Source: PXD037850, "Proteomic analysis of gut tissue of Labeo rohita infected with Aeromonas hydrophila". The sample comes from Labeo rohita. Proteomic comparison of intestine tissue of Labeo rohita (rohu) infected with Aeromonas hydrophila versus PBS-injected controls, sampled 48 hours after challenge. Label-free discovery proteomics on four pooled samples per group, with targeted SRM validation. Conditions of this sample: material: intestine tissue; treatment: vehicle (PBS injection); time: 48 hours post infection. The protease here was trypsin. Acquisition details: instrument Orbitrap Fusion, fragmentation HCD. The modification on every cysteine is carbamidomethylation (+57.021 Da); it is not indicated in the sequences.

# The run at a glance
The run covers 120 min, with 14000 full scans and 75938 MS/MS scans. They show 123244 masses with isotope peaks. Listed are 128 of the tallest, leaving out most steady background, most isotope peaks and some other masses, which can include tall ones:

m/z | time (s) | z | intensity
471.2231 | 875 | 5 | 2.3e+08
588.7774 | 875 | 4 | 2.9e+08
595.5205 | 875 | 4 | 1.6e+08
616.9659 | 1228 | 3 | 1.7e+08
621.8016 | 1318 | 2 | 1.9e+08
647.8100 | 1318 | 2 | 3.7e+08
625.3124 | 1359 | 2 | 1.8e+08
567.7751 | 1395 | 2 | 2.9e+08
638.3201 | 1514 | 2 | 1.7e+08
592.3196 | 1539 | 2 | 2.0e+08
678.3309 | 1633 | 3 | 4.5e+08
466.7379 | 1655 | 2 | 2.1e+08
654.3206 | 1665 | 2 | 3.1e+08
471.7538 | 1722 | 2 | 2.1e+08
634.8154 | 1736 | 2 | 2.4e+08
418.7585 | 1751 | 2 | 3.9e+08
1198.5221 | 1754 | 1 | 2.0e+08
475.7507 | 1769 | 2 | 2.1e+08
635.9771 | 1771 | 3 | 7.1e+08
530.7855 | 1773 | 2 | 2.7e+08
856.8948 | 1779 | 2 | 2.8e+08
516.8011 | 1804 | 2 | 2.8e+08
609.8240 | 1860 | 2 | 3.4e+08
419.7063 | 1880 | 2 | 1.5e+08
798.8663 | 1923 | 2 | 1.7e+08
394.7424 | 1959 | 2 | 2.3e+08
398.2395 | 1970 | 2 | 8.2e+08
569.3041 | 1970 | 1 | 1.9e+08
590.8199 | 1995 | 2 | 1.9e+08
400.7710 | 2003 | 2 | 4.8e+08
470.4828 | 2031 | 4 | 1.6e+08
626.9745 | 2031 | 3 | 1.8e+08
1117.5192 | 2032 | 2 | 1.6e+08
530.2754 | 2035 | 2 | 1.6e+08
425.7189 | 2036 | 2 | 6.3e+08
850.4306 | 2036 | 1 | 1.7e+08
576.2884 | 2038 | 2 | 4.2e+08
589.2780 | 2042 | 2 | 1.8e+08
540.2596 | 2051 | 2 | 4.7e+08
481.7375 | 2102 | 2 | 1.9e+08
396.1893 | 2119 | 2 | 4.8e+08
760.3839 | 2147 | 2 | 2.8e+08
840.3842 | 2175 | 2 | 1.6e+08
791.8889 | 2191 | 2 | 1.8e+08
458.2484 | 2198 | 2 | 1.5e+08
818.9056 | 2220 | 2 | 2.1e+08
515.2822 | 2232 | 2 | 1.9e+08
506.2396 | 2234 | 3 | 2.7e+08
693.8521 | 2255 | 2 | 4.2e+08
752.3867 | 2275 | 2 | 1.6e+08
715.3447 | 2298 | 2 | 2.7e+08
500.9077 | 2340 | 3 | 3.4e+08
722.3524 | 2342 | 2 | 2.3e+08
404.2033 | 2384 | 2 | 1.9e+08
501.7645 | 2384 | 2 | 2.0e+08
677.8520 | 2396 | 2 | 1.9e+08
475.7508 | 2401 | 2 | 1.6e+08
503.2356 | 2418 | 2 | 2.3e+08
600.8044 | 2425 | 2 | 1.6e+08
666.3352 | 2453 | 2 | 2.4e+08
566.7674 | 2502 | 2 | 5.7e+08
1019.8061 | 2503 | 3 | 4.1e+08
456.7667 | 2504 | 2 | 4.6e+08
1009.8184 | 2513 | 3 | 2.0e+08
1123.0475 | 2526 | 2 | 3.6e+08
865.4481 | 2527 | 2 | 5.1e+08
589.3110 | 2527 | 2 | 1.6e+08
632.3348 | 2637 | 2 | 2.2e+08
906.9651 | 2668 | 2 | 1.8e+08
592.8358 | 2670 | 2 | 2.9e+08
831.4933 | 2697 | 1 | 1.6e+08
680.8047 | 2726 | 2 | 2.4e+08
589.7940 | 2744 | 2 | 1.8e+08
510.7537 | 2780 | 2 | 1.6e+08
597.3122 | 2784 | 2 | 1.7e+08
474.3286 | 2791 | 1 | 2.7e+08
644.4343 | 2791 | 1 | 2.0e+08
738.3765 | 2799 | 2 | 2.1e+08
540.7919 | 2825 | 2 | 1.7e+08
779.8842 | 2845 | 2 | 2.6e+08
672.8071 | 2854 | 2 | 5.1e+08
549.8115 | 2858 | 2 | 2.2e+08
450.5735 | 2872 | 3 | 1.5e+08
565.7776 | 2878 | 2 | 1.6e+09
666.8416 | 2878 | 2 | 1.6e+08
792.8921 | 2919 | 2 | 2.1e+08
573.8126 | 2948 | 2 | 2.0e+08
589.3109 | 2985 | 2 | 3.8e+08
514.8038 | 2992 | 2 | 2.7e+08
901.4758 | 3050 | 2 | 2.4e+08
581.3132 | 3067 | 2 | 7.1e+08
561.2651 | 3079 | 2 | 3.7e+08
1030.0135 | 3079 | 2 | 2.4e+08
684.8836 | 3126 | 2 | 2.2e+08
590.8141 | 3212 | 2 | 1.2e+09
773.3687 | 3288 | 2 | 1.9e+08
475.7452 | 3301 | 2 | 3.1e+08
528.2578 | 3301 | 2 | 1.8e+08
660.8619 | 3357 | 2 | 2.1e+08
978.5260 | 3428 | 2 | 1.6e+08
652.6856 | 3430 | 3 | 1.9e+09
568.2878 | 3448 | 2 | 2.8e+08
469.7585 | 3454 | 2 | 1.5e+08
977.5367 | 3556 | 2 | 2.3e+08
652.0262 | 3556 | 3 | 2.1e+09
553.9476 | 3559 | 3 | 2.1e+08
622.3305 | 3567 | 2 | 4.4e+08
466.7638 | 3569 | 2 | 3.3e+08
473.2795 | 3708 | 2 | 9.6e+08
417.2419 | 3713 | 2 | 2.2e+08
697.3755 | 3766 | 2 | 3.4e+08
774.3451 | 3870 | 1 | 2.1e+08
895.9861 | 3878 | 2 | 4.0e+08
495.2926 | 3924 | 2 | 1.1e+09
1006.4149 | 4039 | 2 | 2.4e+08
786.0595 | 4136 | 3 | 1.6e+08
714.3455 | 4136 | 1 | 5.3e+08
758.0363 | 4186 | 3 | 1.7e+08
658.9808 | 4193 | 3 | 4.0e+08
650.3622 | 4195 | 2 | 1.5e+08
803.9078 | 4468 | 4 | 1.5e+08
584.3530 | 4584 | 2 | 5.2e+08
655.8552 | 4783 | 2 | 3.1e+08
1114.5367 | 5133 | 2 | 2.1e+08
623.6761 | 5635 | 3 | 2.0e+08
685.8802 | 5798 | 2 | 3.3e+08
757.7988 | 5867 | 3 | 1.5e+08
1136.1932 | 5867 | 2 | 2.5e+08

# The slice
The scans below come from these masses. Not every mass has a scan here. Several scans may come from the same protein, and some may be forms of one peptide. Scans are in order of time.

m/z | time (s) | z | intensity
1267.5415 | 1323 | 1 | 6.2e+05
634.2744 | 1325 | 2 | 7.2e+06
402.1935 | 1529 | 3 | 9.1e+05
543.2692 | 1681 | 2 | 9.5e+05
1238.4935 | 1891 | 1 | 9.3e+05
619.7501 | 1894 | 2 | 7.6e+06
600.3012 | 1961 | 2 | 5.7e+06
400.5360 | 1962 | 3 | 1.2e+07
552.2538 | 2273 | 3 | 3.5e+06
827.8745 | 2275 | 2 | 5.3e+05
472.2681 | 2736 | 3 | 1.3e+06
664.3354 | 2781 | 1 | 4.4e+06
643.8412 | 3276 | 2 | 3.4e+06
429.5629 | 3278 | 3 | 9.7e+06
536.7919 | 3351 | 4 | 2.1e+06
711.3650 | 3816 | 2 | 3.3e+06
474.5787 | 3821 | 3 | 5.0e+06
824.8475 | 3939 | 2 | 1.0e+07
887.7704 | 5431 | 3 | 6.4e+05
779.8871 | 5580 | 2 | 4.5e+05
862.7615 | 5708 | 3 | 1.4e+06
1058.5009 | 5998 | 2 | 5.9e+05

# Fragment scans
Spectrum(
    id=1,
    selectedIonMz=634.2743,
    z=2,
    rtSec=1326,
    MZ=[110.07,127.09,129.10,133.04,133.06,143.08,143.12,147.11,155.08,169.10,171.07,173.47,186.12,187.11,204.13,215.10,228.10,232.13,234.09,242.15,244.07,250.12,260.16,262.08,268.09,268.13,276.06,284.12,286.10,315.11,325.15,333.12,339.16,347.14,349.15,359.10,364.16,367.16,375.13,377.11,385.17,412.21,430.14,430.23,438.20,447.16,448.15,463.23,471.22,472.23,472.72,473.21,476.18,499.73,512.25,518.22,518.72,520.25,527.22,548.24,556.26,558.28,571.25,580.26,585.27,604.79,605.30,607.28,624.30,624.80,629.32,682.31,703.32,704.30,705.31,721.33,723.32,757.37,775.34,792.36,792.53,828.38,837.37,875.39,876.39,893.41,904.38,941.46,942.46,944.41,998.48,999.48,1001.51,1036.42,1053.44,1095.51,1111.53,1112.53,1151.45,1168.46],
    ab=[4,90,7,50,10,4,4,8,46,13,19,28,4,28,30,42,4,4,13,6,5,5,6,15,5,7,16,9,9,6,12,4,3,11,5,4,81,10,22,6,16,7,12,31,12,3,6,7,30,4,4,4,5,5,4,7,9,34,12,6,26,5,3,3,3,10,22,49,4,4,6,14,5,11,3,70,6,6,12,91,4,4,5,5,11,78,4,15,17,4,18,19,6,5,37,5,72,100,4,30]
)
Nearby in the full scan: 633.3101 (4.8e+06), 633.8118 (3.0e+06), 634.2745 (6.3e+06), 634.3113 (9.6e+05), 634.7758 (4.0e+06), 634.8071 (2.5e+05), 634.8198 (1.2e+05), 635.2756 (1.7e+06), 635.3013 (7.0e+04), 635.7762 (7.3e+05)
Possible sequences:
- VDCTANSGVCGK (confidence 0.99)
Interpreted peaks: y1 at 147.11, y2 at 204.13, y3 at 364.16, y4 at 463.23, y5 at 520.25, y6 at 607.28, y7 at 721.33, y8 at 792.36, y9 at 893.41, y10 at 1053.44, y10++ at 527.22, y11 at 1168.46, b2 at 215.10, b3 at 375.13, b4 at 476.18, b9 at 904.38, y1-H2O at 129.10, y2-H2O at 186.12, y7-H2O at 703.32, y7-NH3 at 704.30, y8-NH3 at 775.34, y9-H2O at 875.39, y9-NH3 at 876.39, y9-H2O++ at 438.20, y10-NH3 at 1036.42, y10-H2O++ at 518.22, y10-NH3++ at 518.72, a2 at 187.11, a3 at 347.14, int(CT-CO) at 234.09, int(CT-H2O) at 244.07, int(CT) at 262.08, int(DC) at 276.06, int(CTA-H2O) at 315.11, int(CTA) at 333.12, int(DCT-H2O) at 359.10, int(DCT) at 377.11, int(CTAN) at 447.16, imm(C(cam)) at 133.04

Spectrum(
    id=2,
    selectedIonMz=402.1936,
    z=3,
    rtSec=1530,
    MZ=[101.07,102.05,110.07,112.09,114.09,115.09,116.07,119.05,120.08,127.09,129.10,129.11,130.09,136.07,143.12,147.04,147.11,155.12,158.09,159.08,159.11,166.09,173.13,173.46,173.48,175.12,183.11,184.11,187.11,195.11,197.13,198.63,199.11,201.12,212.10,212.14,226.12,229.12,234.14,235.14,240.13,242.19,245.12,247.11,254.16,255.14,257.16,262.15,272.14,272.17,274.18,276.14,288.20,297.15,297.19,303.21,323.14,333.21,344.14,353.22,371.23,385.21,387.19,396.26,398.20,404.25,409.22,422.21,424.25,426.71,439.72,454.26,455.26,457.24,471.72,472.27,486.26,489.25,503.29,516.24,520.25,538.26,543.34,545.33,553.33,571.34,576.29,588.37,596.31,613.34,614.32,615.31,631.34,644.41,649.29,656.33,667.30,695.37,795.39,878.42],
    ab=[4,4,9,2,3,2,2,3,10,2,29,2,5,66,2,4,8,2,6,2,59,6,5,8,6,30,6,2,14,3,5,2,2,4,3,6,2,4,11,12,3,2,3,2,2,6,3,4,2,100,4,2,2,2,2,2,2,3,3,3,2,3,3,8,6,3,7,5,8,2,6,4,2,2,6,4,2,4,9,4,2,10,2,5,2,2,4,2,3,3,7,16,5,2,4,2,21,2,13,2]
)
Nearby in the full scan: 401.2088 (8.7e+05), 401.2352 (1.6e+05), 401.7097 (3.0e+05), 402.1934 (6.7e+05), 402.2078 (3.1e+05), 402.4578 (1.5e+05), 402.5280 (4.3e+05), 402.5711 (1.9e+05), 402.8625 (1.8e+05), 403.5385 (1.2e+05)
Possible sequences:
- YVM[+15.9949]KEEFSR (confidence 0.99)
Interpreted peaks: y1 at 175.12, y2 at 262.15, y3 at 409.22, y4 at 538.26, y6 at 795.39, y6++ at 398.20, y7++ at 471.72, b5 at 667.30, y1-NH3 at 158.09, y2-NH3 at 245.12, y4-H2O at 520.25, y5-H2O at 649.29, y7-CH4SO at 878.42, y7-CH4SO++ at 439.72, a2 at 235.14, imm(E) at 102.05, imm(R-NH3) at 112.09, imm(F) at 120.08, imm(R) at 129.11, imm(Y) at 136.07

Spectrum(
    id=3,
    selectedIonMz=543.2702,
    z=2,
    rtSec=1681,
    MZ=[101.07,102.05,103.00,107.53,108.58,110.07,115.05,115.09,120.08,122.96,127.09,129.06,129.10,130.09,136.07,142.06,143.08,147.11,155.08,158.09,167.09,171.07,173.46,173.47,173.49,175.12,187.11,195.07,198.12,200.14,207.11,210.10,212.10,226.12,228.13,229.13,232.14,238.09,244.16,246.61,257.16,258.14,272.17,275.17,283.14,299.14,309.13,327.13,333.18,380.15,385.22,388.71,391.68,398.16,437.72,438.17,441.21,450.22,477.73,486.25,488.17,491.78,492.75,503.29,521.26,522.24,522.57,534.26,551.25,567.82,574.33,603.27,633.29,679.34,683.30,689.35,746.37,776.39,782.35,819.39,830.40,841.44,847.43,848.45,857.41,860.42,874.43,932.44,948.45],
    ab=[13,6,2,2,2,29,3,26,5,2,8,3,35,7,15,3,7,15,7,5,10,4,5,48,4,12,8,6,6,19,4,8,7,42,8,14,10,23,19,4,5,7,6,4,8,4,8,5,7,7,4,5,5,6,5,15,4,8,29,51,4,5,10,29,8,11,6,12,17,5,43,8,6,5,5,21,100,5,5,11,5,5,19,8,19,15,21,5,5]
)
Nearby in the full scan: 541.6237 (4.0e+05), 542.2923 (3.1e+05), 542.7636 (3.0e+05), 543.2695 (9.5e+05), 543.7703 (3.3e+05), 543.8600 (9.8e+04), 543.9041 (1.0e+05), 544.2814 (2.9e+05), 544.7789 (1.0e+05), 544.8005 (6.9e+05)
Possible sequences:
- GGPQGDAGLTGR (confidence 0.99)
Interpreted peaks: y1 at 175.12, y2 at 232.14, y3 at 333.18, y5 at 503.29, y6 at 574.33, y7 at 689.35, y8 at 746.37, y9 at 874.43, y9++ at 437.72, y10++ at 486.25, b2 at 115.05, b3 at 212.10, y1-NH3 at 158.09, y9-NH3 at 857.41, y10-NH3++ at 477.73, b5-NH3 at 380.15, prec-H2O++ at 534.26, int(GPQ) at 283.14, int(PQGD) at 398.16, imm(Q) at 101.07

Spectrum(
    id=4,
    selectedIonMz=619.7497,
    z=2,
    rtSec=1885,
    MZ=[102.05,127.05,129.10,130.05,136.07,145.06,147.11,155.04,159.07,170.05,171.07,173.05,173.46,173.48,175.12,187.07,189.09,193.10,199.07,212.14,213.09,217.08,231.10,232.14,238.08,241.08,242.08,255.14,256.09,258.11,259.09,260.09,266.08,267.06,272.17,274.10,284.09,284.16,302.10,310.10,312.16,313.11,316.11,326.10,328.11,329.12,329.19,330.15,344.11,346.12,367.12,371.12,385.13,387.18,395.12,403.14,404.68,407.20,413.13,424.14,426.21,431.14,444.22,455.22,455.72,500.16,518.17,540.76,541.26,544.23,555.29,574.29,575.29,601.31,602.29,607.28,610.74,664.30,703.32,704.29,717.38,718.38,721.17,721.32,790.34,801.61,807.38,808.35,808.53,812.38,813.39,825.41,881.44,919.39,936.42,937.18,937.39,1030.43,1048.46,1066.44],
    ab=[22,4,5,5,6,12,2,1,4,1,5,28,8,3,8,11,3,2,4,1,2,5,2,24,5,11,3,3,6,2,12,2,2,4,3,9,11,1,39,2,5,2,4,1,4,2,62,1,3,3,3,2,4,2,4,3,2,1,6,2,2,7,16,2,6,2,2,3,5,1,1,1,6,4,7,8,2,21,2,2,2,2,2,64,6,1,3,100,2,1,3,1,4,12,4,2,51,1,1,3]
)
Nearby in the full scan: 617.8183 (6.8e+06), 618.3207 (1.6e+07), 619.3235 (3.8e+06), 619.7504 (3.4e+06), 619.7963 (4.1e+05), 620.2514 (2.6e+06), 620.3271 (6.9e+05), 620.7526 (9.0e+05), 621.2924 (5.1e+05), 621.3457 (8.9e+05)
Possible sequences:
- DGEESGGYDGPR (confidence 0.99)
Interpreted peaks: y1 at 175.12, y2 at 272.17, y3 at 329.19, y4 at 444.22, y5 at 607.28, y6 at 664.30, y7 at 721.32, y8 at 808.35, y8++ at 404.68, y9 at 937.39, y10 at 1066.44, b2 at 173.05, b3 at 302.10, b4 at 431.14, b5 at 518.17, y2-NH3 at 255.14, y3-NH3 at 312.16, y4-H2O at 426.21, y7-NH3 at 704.29, y8-H2O at 790.34, y9-H2O at 919.39, b2-H2O at 155.04, b3-H2O at 284.09, b4-H2O at 413.13, b5-H2O at 500.16, a2 at 145.06, a3 at 274.10, a4 at 403.14, prec-H2O++ at 610.74, int(GE-CO) at 159.07, int(GE) at 187.07, int(ES-CO) at 189.09, int(ES-H2O) at 199.07, int(ES) at 217.08, int(EE-CO) at 231.10, int(EE-H2O) at 241.08, int(EE) at 259.09, int(GEE) at 316.11, int(EES-H2O) at 328.11, int(EES) at 346.12, imm(E) at 102.05, imm(Y) at 136.07

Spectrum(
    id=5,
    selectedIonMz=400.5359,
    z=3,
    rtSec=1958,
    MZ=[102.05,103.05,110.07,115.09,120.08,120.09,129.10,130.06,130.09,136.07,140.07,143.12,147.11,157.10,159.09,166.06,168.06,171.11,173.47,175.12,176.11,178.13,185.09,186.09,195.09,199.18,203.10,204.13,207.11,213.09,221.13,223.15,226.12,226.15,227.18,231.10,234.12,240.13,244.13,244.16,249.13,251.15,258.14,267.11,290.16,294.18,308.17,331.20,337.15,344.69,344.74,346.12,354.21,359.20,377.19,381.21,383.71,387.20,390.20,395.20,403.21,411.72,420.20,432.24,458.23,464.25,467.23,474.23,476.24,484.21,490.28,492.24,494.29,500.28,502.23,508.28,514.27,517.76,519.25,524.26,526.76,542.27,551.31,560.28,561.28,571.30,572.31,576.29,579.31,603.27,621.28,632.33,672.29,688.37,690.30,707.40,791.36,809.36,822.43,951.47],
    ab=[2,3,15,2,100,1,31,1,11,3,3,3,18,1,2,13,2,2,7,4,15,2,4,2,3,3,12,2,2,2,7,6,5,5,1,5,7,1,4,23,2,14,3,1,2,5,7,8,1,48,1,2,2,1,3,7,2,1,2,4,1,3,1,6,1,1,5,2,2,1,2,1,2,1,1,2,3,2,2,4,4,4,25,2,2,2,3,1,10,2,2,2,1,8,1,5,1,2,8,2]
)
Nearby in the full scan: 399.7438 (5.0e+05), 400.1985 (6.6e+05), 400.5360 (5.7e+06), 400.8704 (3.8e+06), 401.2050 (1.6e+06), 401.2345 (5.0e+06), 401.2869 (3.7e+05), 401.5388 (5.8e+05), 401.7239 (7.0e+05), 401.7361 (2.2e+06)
Possible sequences:
- FTEDKFTSPK (confidence 0.99)
Interpreted peaks: y1 at 147.11, y2 at 244.16, y3 at 331.20, y4 at 432.24, y5 at 579.31, y5++ at 290.16, y6 at 707.40, y6++ at 354.21, y7 at 822.43, y7++ at 411.72, y8 at 951.47, y8++ at 476.24, y9++ at 526.76, b5 at 621.28, y1-H2O at 129.10, y1-NH3 at 130.09, y2-H2O at 226.15, y3-H2O++ at 157.10, y8-H2O++ at 467.23, y9-H2O++ at 517.76, b5-H2O at 603.27, a2 at 221.13, int(TED) at 346.12, int(KFTS) at 464.25, int(DKFT) at 492.24, imm(E) at 102.05, imm(F) at 120.08

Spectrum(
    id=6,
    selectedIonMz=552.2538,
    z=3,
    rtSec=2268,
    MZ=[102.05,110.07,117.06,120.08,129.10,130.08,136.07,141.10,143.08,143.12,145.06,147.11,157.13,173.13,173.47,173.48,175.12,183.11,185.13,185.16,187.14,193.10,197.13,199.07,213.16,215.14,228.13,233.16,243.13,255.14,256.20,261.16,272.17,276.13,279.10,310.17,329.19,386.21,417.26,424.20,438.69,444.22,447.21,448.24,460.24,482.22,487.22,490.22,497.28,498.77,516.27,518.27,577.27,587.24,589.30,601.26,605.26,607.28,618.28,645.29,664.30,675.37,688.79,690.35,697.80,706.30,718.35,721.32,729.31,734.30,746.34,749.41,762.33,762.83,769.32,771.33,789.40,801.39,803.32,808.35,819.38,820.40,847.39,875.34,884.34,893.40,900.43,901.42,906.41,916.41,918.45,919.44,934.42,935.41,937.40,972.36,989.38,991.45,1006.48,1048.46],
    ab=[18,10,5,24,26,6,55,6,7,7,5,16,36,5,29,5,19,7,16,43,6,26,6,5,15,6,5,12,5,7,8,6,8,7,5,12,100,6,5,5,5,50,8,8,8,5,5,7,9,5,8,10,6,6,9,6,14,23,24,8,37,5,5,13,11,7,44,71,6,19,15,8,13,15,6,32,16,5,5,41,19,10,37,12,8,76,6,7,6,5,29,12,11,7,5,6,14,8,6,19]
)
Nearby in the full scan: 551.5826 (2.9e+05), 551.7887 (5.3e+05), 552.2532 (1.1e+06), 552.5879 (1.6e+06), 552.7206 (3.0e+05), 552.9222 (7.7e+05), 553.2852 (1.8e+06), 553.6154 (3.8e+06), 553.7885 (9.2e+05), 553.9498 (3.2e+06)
Against scan 4, this peptide measures about 416.25 Da heavier. Recurring here: scan 4's y2, y3, y4, y5, y6, y7, y8 and y9. Moved by the same mass: scan 4's b2 to 589.30 (b5 here), b3 to 718.35 (b6 here), b4 to 847.39 (b7 here), b5 to 934.42 (b8 here).
Possible sequences:
- IFRDGEESGGYDGPR (confidence 0.99)
Interpreted peaks: y1 at 175.12, y2 at 272.17, y3 at 329.19, y4 at 444.22, y5 at 607.28, y6 at 664.30, y7 at 721.32, y8 at 808.35, y9 at 937.40, y13++ at 697.80, y14++ at 771.33, b2 at 261.16, b3 at 417.26, b5 at 589.30, b6 at 718.35, b7 at 847.39, b7++ at 424.20, b8 at 934.42, b9 at 991.45, b10 at 1048.46, y2-NH3 at 255.14, y13-H2O++ at 688.79, y14-H2O++ at 762.33, b8-H2O at 916.41, b9-H2O++ at 487.22, a2 at 233.16, int(SG-CO) at 117.06, int(SG) at 145.06, int(YD) at 279.10, imm(E) at 102.05, imm(F) at 120.08, imm(Y) at 136.07, y14-H2O++ 13C at 762.83

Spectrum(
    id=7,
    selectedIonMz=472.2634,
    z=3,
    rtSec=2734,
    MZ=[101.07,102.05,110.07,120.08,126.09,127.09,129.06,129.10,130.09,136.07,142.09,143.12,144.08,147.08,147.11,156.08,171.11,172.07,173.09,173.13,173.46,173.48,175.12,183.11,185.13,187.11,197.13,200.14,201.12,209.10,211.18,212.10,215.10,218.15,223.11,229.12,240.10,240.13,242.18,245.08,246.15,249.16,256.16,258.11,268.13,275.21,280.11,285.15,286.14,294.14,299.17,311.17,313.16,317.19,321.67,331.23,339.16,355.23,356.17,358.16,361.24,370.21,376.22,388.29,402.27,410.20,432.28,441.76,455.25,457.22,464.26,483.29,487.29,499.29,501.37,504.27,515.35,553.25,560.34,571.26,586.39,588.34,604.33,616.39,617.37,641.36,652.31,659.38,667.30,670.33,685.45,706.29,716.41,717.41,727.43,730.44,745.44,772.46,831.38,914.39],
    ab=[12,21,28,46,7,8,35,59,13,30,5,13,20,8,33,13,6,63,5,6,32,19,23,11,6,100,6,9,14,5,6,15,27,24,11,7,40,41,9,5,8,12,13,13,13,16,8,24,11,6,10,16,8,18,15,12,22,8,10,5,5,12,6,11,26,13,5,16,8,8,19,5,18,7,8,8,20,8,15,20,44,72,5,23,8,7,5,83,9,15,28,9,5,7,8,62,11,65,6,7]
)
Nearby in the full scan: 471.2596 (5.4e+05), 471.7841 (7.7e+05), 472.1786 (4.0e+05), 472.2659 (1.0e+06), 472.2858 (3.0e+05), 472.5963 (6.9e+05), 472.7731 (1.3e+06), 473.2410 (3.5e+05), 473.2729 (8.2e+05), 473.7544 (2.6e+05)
Possible sequences:
- FAHTNVEDLLKK (confidence 0.99)
Interpreted peaks: y1 at 147.11, y2 at 275.21, y3 at 388.29, y4 at 501.37, y5 at 616.39, y6 at 745.44, b3 at 356.17, b4 at 457.22, b5 at 571.26, b5++ at 286.14, b6 at 670.33, b8 at 914.39, y1-H2O at 129.10, y1-NH3 at 130.09, y6-H2O at 727.43, b5-H2O at 553.25, b6-H2O at 652.31, imm(E) at 102.05, imm(H) at 110.07, imm(F) at 120.08

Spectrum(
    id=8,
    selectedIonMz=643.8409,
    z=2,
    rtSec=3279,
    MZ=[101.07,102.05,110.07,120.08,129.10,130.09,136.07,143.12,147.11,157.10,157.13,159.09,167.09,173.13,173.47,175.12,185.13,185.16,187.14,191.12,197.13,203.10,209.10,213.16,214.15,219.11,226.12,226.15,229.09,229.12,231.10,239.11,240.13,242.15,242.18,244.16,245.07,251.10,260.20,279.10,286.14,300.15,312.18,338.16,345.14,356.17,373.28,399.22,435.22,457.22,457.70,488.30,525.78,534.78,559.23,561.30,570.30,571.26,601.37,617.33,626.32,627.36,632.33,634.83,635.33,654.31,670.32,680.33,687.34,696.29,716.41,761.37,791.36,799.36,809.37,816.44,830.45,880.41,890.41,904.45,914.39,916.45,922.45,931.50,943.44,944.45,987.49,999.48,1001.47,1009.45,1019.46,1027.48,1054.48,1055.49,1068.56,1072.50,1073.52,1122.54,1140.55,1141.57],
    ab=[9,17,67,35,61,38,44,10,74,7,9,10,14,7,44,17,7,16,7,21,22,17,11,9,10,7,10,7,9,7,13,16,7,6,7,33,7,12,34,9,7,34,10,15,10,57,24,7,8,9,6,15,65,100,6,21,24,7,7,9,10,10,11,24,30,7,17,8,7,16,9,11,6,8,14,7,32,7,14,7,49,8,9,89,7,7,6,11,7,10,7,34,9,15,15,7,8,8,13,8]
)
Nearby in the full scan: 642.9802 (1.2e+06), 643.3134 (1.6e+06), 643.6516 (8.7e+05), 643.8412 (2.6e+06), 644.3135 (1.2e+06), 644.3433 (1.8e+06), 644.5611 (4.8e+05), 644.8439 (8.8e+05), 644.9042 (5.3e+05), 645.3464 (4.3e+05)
Compared with scan 7, this peptide measures about 128.10 Da lighter. Shared peaks include that scan's b3, b4, b5, b5++, b6, b8 and y1. Moved by the same mass: scan 7's y3 to 260.20 (y2 here), y4 to 373.28 (y3 here), y5 to 488.30 (y4 here).
Possible sequences:
- FAHTNVEDLLK (confidence 0.99)
Interpreted peaks: y1 at 147.11, y2 at 260.20, y3 at 373.28, y4 at 488.30, y6 at 716.41, y7 at 830.45, y8 at 931.50, y9 at 1068.56, y9++ at 534.78, y10++ at 570.30, b2 at 219.11, b3 at 356.17, b4 at 457.22, b5 at 571.26, b5++ at 286.14, b6 at 670.32, b7 at 799.36, b8 at 914.39, b8++ at 457.70, b9 at 1027.48, b10 at 1140.55, y1-H2O at 129.10, y1-NH3 at 130.09, y2-H2O at 242.18, y9-H2O++ at 525.78, y10-H2O++ at 561.30, b3-H2O at 338.16, b10-H2O at 1122.54, a2 at 191.12, a9 at 999.48, prec-H2O++ at 634.83, prec-NH3++ at 635.33, int(AH) at 209.10, int(VE) at 229.12, int(HT) at 239.11, int(ED) at 245.07, imm(E) at 102.05, imm(H) at 110.07, imm(F) at 120.08

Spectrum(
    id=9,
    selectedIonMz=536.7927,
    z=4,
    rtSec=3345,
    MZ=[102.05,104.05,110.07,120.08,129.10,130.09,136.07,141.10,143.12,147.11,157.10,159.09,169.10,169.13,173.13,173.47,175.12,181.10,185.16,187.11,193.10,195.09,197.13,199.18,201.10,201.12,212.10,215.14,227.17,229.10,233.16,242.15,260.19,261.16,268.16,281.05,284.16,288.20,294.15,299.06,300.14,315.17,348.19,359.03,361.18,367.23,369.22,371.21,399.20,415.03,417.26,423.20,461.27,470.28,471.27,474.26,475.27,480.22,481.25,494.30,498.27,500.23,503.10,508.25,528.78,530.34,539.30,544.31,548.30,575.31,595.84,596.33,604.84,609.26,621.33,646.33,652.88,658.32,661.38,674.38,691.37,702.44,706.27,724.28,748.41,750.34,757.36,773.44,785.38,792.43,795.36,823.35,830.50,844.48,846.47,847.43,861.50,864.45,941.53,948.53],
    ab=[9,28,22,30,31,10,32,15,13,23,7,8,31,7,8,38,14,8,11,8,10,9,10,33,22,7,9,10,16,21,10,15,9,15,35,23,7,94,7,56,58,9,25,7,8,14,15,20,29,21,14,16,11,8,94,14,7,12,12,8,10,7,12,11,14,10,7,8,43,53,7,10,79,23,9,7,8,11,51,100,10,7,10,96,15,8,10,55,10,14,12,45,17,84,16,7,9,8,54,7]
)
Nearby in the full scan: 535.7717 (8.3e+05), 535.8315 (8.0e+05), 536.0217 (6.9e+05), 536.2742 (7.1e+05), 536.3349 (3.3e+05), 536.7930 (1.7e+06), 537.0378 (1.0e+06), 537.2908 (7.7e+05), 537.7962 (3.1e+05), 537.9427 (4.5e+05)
Possible sequences:
- HGVEGEDVILFRPPHLSNK (confidence 0.90)
Interpreted peaks: y1 at 147.11, y2 at 261.16, y3 at 348.19, y4 at 461.27, y7 at 792.43, y8 at 948.53, y9++ at 548.30, y10++ at 604.84, y11++ at 661.38, b2 at 195.09, b3 at 294.15, b4 at 423.20, b4++ at 212.10, b5 at 480.22, b6 at 609.26, b7 at 724.28, b8 at 823.35, y1-H2O at 129.10, y1-NH3 at 130.09, y9-H2O++ at 539.30, y10-H2O++ at 595.84, y10-NH3++ at 596.33, b7-H2O at 706.27, a8 at 795.36, int(LFR) at 417.26, int(ILFR) at 530.34, imm(E) at 102.05, imm(H) at 110.07, imm(F) at 120.08

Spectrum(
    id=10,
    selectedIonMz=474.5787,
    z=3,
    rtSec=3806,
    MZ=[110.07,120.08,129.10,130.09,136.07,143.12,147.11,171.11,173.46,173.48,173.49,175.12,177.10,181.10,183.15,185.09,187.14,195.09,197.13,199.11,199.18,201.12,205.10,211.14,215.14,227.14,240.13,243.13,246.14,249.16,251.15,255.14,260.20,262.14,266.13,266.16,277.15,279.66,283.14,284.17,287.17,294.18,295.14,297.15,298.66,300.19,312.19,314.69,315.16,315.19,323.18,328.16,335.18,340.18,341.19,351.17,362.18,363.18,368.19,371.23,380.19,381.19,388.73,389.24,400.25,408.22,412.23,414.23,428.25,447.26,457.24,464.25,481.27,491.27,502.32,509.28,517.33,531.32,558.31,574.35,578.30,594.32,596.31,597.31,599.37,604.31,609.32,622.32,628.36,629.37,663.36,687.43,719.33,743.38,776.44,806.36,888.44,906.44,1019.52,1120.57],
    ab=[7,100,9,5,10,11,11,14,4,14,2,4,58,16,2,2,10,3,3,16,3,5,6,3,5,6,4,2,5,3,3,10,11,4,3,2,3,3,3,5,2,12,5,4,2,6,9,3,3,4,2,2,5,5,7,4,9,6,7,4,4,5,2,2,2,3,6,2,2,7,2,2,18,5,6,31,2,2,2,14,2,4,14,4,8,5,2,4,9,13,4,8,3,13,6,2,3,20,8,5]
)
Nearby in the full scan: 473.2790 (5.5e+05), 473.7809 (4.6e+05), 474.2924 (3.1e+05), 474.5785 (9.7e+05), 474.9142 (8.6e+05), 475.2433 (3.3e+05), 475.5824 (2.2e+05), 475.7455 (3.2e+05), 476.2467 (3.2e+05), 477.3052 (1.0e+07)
Possible sequences:
- GFPTIYFSPAGHK (confidence 0.99)
Interpreted peaks: y1 at 147.11, y2 at 284.17, y3 at 341.19, y4 at 412.23, y5 at 509.28, y5++ at 255.14, y6 at 596.31, y6++ at 298.66, y7 at 743.38, y8 at 906.44, y9 at 1019.52, y10 at 1120.57, b2 at 205.10, y1-H2O at 129.10, y1-NH3 at 130.09, y2-H2O at 266.16, y3-H2O at 323.18, y6-H2O at 578.30, y8-H2O at 888.44, a2 at 177.10, int(PT-CO) at 171.11, int(PT-H2O) at 181.10, int(SP) at 185.09, int(TI-CO) at 187.14, int(GH) at 195.09, int(TI-H2O) at 197.13, int(PT) at 199.11, int(TI) at 215.14, int(IY-CO) at 249.16, int(AGH) at 266.13, int(IY) at 277.15, int(PTI-H2O) at 294.18, int(PTI) at 312.19, int(PAGH) at 363.18, int(PTIYF) at 622.32, imm(H) at 110.07, imm(F) at 120.08, imm(Y) at 136.07

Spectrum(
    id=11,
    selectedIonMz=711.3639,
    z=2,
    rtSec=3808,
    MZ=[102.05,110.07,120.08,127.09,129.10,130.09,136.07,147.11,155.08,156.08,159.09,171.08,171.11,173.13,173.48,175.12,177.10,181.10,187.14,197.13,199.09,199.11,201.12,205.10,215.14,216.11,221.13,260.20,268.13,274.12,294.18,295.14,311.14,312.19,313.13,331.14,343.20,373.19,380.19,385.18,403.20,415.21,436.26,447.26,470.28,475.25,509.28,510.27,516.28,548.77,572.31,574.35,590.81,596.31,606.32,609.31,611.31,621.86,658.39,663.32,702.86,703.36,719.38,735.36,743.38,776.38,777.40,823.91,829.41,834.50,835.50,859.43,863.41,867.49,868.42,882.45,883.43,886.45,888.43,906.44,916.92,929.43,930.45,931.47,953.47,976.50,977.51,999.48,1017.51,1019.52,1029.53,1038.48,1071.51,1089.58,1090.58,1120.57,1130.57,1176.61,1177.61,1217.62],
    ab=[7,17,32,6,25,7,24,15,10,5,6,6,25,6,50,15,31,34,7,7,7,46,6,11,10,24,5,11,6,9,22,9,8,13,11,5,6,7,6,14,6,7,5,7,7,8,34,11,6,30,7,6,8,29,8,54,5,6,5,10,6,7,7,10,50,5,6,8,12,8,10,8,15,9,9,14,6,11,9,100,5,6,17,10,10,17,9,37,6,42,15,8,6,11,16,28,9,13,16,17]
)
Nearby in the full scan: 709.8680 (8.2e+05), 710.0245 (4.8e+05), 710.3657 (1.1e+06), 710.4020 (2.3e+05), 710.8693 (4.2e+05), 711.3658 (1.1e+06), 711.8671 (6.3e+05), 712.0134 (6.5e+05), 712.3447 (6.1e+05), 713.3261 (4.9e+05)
The same neutral mass as scan 10, at another charge and at about the same time. Shared peaks include scan 10's b2, y1, y5, y6, y7, y8, y9 and y10.
Possible sequences:
- GFPTIYFSPAGHK (confidence 0.99)
Interpreted peaks: y1 at 147.11, y5 at 509.28, y6 at 596.31, y7 at 743.38, y8 at 906.44, y9 at 1019.52, y9++ at 510.27, y10 at 1120.57, y11 at 1217.62, y11++ at 609.31, b2 at 205.10, b4 at 403.20, b5 at 516.28, y1-H2O at 129.10, y1-NH3 at 130.09, y8-H2O at 888.43, b4-H2O at 385.18, a2 at 177.10, int(PTI-H2O) at 294.18, int(PTI) at 312.19, imm(H) at 110.07, imm(F) at 120.08, imm(Y) at 136.07

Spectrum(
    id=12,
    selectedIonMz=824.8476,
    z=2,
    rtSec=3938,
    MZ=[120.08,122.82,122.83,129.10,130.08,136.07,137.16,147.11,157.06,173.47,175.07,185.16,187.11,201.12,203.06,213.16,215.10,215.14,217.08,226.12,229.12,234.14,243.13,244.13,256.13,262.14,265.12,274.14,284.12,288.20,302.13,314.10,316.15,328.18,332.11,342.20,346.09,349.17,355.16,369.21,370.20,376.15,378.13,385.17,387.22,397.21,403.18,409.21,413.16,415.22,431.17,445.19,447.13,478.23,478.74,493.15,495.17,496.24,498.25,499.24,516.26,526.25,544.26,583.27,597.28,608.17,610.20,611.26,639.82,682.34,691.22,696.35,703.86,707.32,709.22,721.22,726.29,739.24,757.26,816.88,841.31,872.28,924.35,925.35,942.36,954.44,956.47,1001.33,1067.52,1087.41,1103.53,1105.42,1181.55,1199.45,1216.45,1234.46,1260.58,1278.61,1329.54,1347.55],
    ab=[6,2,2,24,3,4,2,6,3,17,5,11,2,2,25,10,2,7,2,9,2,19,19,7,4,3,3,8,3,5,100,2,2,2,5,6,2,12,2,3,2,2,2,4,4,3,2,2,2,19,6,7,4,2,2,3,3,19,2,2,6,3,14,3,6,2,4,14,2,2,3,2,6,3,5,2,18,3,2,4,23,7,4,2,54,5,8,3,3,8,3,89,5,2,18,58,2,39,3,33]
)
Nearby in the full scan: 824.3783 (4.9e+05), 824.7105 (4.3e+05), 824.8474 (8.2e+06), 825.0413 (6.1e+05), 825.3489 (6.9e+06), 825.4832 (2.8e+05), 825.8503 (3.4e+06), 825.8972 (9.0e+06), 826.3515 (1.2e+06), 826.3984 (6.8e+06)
Possible sequences:
- SDVLEYTDDDFDSK (confidence 0.99)
Interpreted peaks: y1 at 147.11, y2 at 234.14, y3 at 349.17, y4 at 496.24, y5 at 611.26, y6 at 726.29, y7 at 841.31, y8 at 942.36, y9 at 1105.42, y10 at 1234.46, y11 at 1347.55, b2 at 203.06, b3 at 302.13, b4 at 415.22, b5 at 544.26, b6 at 707.32, y1-H2O at 129.10, y1-NH3 at 130.08, y4-H2O at 478.23, y8-H2O at 924.35, y9-H2O at 1087.41, y10-H2O at 1216.45, y11-H2O at 1329.54, b3-H2O at 284.12, b4-H2O at 397.21, b5-H2O at 526.25, a2 at 175.07, a3 at 274.14, a4 at 387.22, a5 at 516.26, int(VL-CO) at 185.16, int(DV-CO) at 187.11, int(VL) at 213.16, int(DV) at 215.10, int(LE-CO) at 215.14, int(TD) at 217.08, int(LE) at 243.13, int(YT) at 265.12, int(TDD-H2O) at 314.10, int(DVL) at 328.18, int(TDD) at 332.11, int(VLE) at 342.20, int(DDD) at 346.09, int(DDF) at 378.13, int(TDDD) at 447.13, int(DDDF) at 493.15, int(YTDD) at 495.17, imm(F) at 120.08, imm(Y) at 136.07

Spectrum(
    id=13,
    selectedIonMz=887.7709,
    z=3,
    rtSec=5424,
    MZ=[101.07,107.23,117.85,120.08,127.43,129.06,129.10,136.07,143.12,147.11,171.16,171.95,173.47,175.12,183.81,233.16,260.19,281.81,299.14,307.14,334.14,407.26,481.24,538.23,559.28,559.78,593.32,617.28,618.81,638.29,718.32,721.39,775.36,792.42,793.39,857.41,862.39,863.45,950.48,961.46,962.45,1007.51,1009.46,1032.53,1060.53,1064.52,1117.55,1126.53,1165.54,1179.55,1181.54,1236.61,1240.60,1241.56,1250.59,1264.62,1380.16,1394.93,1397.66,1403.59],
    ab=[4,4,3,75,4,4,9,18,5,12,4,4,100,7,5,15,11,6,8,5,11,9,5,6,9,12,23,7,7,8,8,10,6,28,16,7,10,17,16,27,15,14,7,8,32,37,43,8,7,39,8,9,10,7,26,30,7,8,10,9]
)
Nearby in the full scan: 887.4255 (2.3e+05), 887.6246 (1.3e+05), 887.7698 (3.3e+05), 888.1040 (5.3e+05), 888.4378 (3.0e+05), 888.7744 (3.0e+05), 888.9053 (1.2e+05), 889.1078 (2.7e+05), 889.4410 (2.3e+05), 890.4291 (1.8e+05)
Possible sequences:
- FIGDRDASVVGFFADGGSAAQGEFLK (confidence 0.99)
Interpreted peaks: y1 at 147.11, y2 at 260.19, y3 at 407.26, y5 at 593.32, y6 at 721.39, y7 at 792.42, y8 at 863.45, y9 at 950.48, y10 at 1007.51, y11 at 1064.52, y12 at 1179.55, y13 at 1250.59, y14 at 1397.66, b7 at 775.36, b8 at 862.39, b9 at 961.46, b9++ at 481.24, b10 at 1060.53, b11 at 1117.55, b11++ at 559.28, b12 at 1264.62, y1-H2O at 129.10, y13-NH3++ at 617.28, b20-NH3++ at 962.45, a2 at 233.16, imm(Q) at 101.07, imm(F) at 120.08

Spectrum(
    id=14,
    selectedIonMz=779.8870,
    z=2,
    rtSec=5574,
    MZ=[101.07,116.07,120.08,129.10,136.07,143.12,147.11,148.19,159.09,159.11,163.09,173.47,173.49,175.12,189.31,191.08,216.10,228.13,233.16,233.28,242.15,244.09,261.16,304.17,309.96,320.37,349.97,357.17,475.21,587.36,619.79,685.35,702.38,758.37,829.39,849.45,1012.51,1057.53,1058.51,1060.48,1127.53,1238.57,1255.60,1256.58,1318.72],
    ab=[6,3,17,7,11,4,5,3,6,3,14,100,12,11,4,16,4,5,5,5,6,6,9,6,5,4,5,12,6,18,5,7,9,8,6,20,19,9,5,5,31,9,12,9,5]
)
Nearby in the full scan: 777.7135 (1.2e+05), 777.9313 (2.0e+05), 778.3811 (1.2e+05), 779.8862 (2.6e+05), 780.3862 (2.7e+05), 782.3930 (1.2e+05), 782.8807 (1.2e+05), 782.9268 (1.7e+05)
Possible sequences:
- [+43.0058]-FLQDYFDGNLKR (confidence 0.85)
Interpreted peaks: y1 at 175.12, y5 at 587.36, y6 at 702.38, y7 at 849.45, y8 at 1012.51, y9 at 1127.53, y10 at 1255.60, b1 at 191.08, b2 at 304.17, y6-NH3 at 685.35, y10-NH3 at 1238.57, y10-NH3++ at 619.79, a1 at 163.09, int(QD-CO) at 216.10, int(NL) at 228.13, int(LQ) at 242.15, int(QD) at 244.09, int(LQD) at 357.17, imm(Q) at 101.07, imm(F) at 120.08, imm(Y) at 136.07

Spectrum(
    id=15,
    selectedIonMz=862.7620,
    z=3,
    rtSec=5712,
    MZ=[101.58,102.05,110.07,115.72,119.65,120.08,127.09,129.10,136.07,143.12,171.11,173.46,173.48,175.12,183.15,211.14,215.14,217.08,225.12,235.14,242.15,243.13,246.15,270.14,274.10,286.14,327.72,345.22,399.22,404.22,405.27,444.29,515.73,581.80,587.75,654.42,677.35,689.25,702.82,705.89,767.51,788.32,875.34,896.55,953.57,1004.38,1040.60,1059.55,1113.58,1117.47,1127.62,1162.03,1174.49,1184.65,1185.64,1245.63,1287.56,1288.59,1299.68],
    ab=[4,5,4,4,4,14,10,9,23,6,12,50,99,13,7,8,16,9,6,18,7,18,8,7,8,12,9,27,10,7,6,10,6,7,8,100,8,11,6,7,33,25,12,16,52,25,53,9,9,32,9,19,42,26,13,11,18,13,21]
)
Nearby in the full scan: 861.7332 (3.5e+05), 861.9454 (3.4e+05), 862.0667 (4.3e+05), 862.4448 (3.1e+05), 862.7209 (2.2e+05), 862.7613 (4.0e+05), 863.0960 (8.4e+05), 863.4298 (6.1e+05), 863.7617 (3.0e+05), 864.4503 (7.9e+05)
Possible sequences:
- N[+0.9840]SFSHDVSELGLDGSSGELPLVGIR (confidence 0.90)
Interpreted peaks: y1 at 175.12, y3 at 345.22, y4 at 444.29, y6 at 654.42, y6++ at 327.72, y7 at 767.51, y8 at 896.55, y9 at 953.57, y10 at 1040.60, y11 at 1127.62, y12 at 1184.65, y13 at 1299.68, b6 at 689.25, b7 at 788.32, b8 at 875.34, b9 at 1004.38, b10 at 1117.47, b11 at 1174.49, b11++ at 587.75, b12 at 1287.56, int(LG-CO) at 143.12, int(LG) at 171.11, int(LP-CO) at 183.15, int(LP) at 211.14, int(EL-CO) at 215.14, int(SE) at 217.08, int(EL-H2O) at 225.12, int(EL) at 243.13, int(SGE) at 274.10, int(GLD) at 286.14, int(LGLD) at 399.22, imm(E) at 102.05, imm(H) at 110.07, imm(F) at 120.08

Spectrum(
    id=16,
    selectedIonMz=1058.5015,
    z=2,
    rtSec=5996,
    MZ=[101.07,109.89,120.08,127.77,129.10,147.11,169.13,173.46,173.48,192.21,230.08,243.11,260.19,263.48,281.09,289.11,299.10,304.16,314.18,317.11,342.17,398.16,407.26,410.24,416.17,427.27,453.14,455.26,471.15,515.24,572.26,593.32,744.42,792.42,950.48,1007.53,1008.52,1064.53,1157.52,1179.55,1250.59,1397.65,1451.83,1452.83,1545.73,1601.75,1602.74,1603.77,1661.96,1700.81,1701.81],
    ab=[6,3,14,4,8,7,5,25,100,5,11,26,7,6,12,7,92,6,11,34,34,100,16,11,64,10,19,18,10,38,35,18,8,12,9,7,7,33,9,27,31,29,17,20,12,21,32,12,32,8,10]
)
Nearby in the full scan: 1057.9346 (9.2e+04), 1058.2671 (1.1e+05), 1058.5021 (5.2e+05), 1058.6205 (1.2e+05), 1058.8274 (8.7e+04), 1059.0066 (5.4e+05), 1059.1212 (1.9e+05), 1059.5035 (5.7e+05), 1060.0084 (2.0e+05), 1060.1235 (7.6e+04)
Compared with scan 13, this peptide measures about 545.30 Da lighter. The peaks in common include scan 13's y3, y5, y7, y9, y11, y12, y13 and y14.
Possible sequences:
- [+43.0058]-DASVVGFFADGGSAAQGEFLK (confidence 0.90)
Interpreted peaks: y1 at 147.11, y2 at 260.19, y3 at 407.26, y5 at 593.32, y7 at 792.42, y9 at 950.48, y11 at 1064.53, y12 at 1179.55, y13 at 1250.59, y14 at 1397.65, y16 at 1601.75, y17 at 1700.81, b2 at 230.08, b3 at 317.11, b4 at 416.17, b5 at 515.24, b6 at 572.26, y1-H2O at 129.10, b3-H2O at 299.10, b4-H2O at 398.16, a3 at 289.11, int(VGF) at 304.16, imm(Q) at 101.07, imm(F) at 120.08, y17 13C at 1701.81

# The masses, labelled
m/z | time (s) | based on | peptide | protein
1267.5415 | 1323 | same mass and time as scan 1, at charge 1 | VDCTANSGVCGK | Protein disulfide-isomerase (A0ABQ8LC66)
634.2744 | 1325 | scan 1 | VDCTANSGVCGK | Protein disulfide-isomerase (A0ABQ8LC66)
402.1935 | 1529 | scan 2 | YVM[+15.9949]KEEFSR | Protein disulfide-isomerase (A0ABQ8LC66)
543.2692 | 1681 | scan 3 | GGPQGDAGLTGR | S-adenosylmethionine synthase (A0ABQ8MAQ3)
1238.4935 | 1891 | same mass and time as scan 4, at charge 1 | DGEESGGYDGPR | Protein disulfide-isomerase (A0ABQ8LC66)
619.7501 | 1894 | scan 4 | DGEESGGYDGPR | Protein disulfide-isomerase (A0ABQ8LC66)
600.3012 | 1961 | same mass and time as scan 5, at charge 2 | FTEDKFTSPK | Protein disulfide-isomerase (A0ABQ8LC66)
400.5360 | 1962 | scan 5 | FTEDKFTSPK | Protein disulfide-isomerase (A0ABQ8LC66)
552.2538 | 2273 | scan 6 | IFRDGEESGGYDGPR | Protein disulfide-isomerase (A0ABQ8LC66)
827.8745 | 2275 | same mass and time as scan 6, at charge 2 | IFRDGEESGGYDGPR | Protein disulfide-isomerase (A0ABQ8LC66)
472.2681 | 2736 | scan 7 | FAHTNVEDLLKK | Protein disulfide-isomerase (A0ABQ8LC66)
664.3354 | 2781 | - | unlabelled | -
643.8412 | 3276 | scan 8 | FAHTNVEDLLK | Protein disulfide-isomerase (A0ABQ8LC66)
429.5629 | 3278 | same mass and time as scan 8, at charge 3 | FAHTNVEDLLK | Protein disulfide-isomerase (A0ABQ8LC66)
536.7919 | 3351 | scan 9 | HGVEGEDVILFRPPHLSNK | Protein disulfide-isomerase (A0ABQ8LC66)
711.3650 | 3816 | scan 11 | GFPTIYFSPAGHK | Protein disulfide-isomerase (A0ABQ8LC66)
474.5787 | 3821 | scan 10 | GFPTIYFSPAGHK | Protein disulfide-isomerase (A0ABQ8LC66)
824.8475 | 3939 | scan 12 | SDVLEYTDDDFDSK | Protein disulfide-isomerase (A0ABQ8LC66)
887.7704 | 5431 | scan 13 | FIGDRDASVVGFFADGGSAAQGEFLK | Protein disulfide-isomerase (A0ABQ8LC66)
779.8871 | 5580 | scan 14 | [+43.0058]-FLQDYFDGNLKR | Protein disulfide-isomerase (A0ABQ8LC66)
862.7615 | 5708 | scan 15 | N[+0.9840]SFSHDVSELGLDGSSGELPLVGIR | Protein disulfide-isomerase (A0ABQ8LC66)
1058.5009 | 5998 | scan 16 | [+43.0058]-DASVVGFFADGGSAAQGEFLK | Protein disulfide-isomerase (A0ABQ8LC66)

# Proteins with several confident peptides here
- Scans 1, 2, 4, 5, 6, 7, 8, 9, 10, 11, 12, 13, 14, 15 and 16: 14 peptides of Protein disulfide-isomerase (H4Q32_018388, A0ABQ8LC66). These scans cover residues 83-96, 138-149, 160-174, 203-228, 239-269, 277-286, 360-384, 391-399, 407-418 and 504-516 of its 560 residues.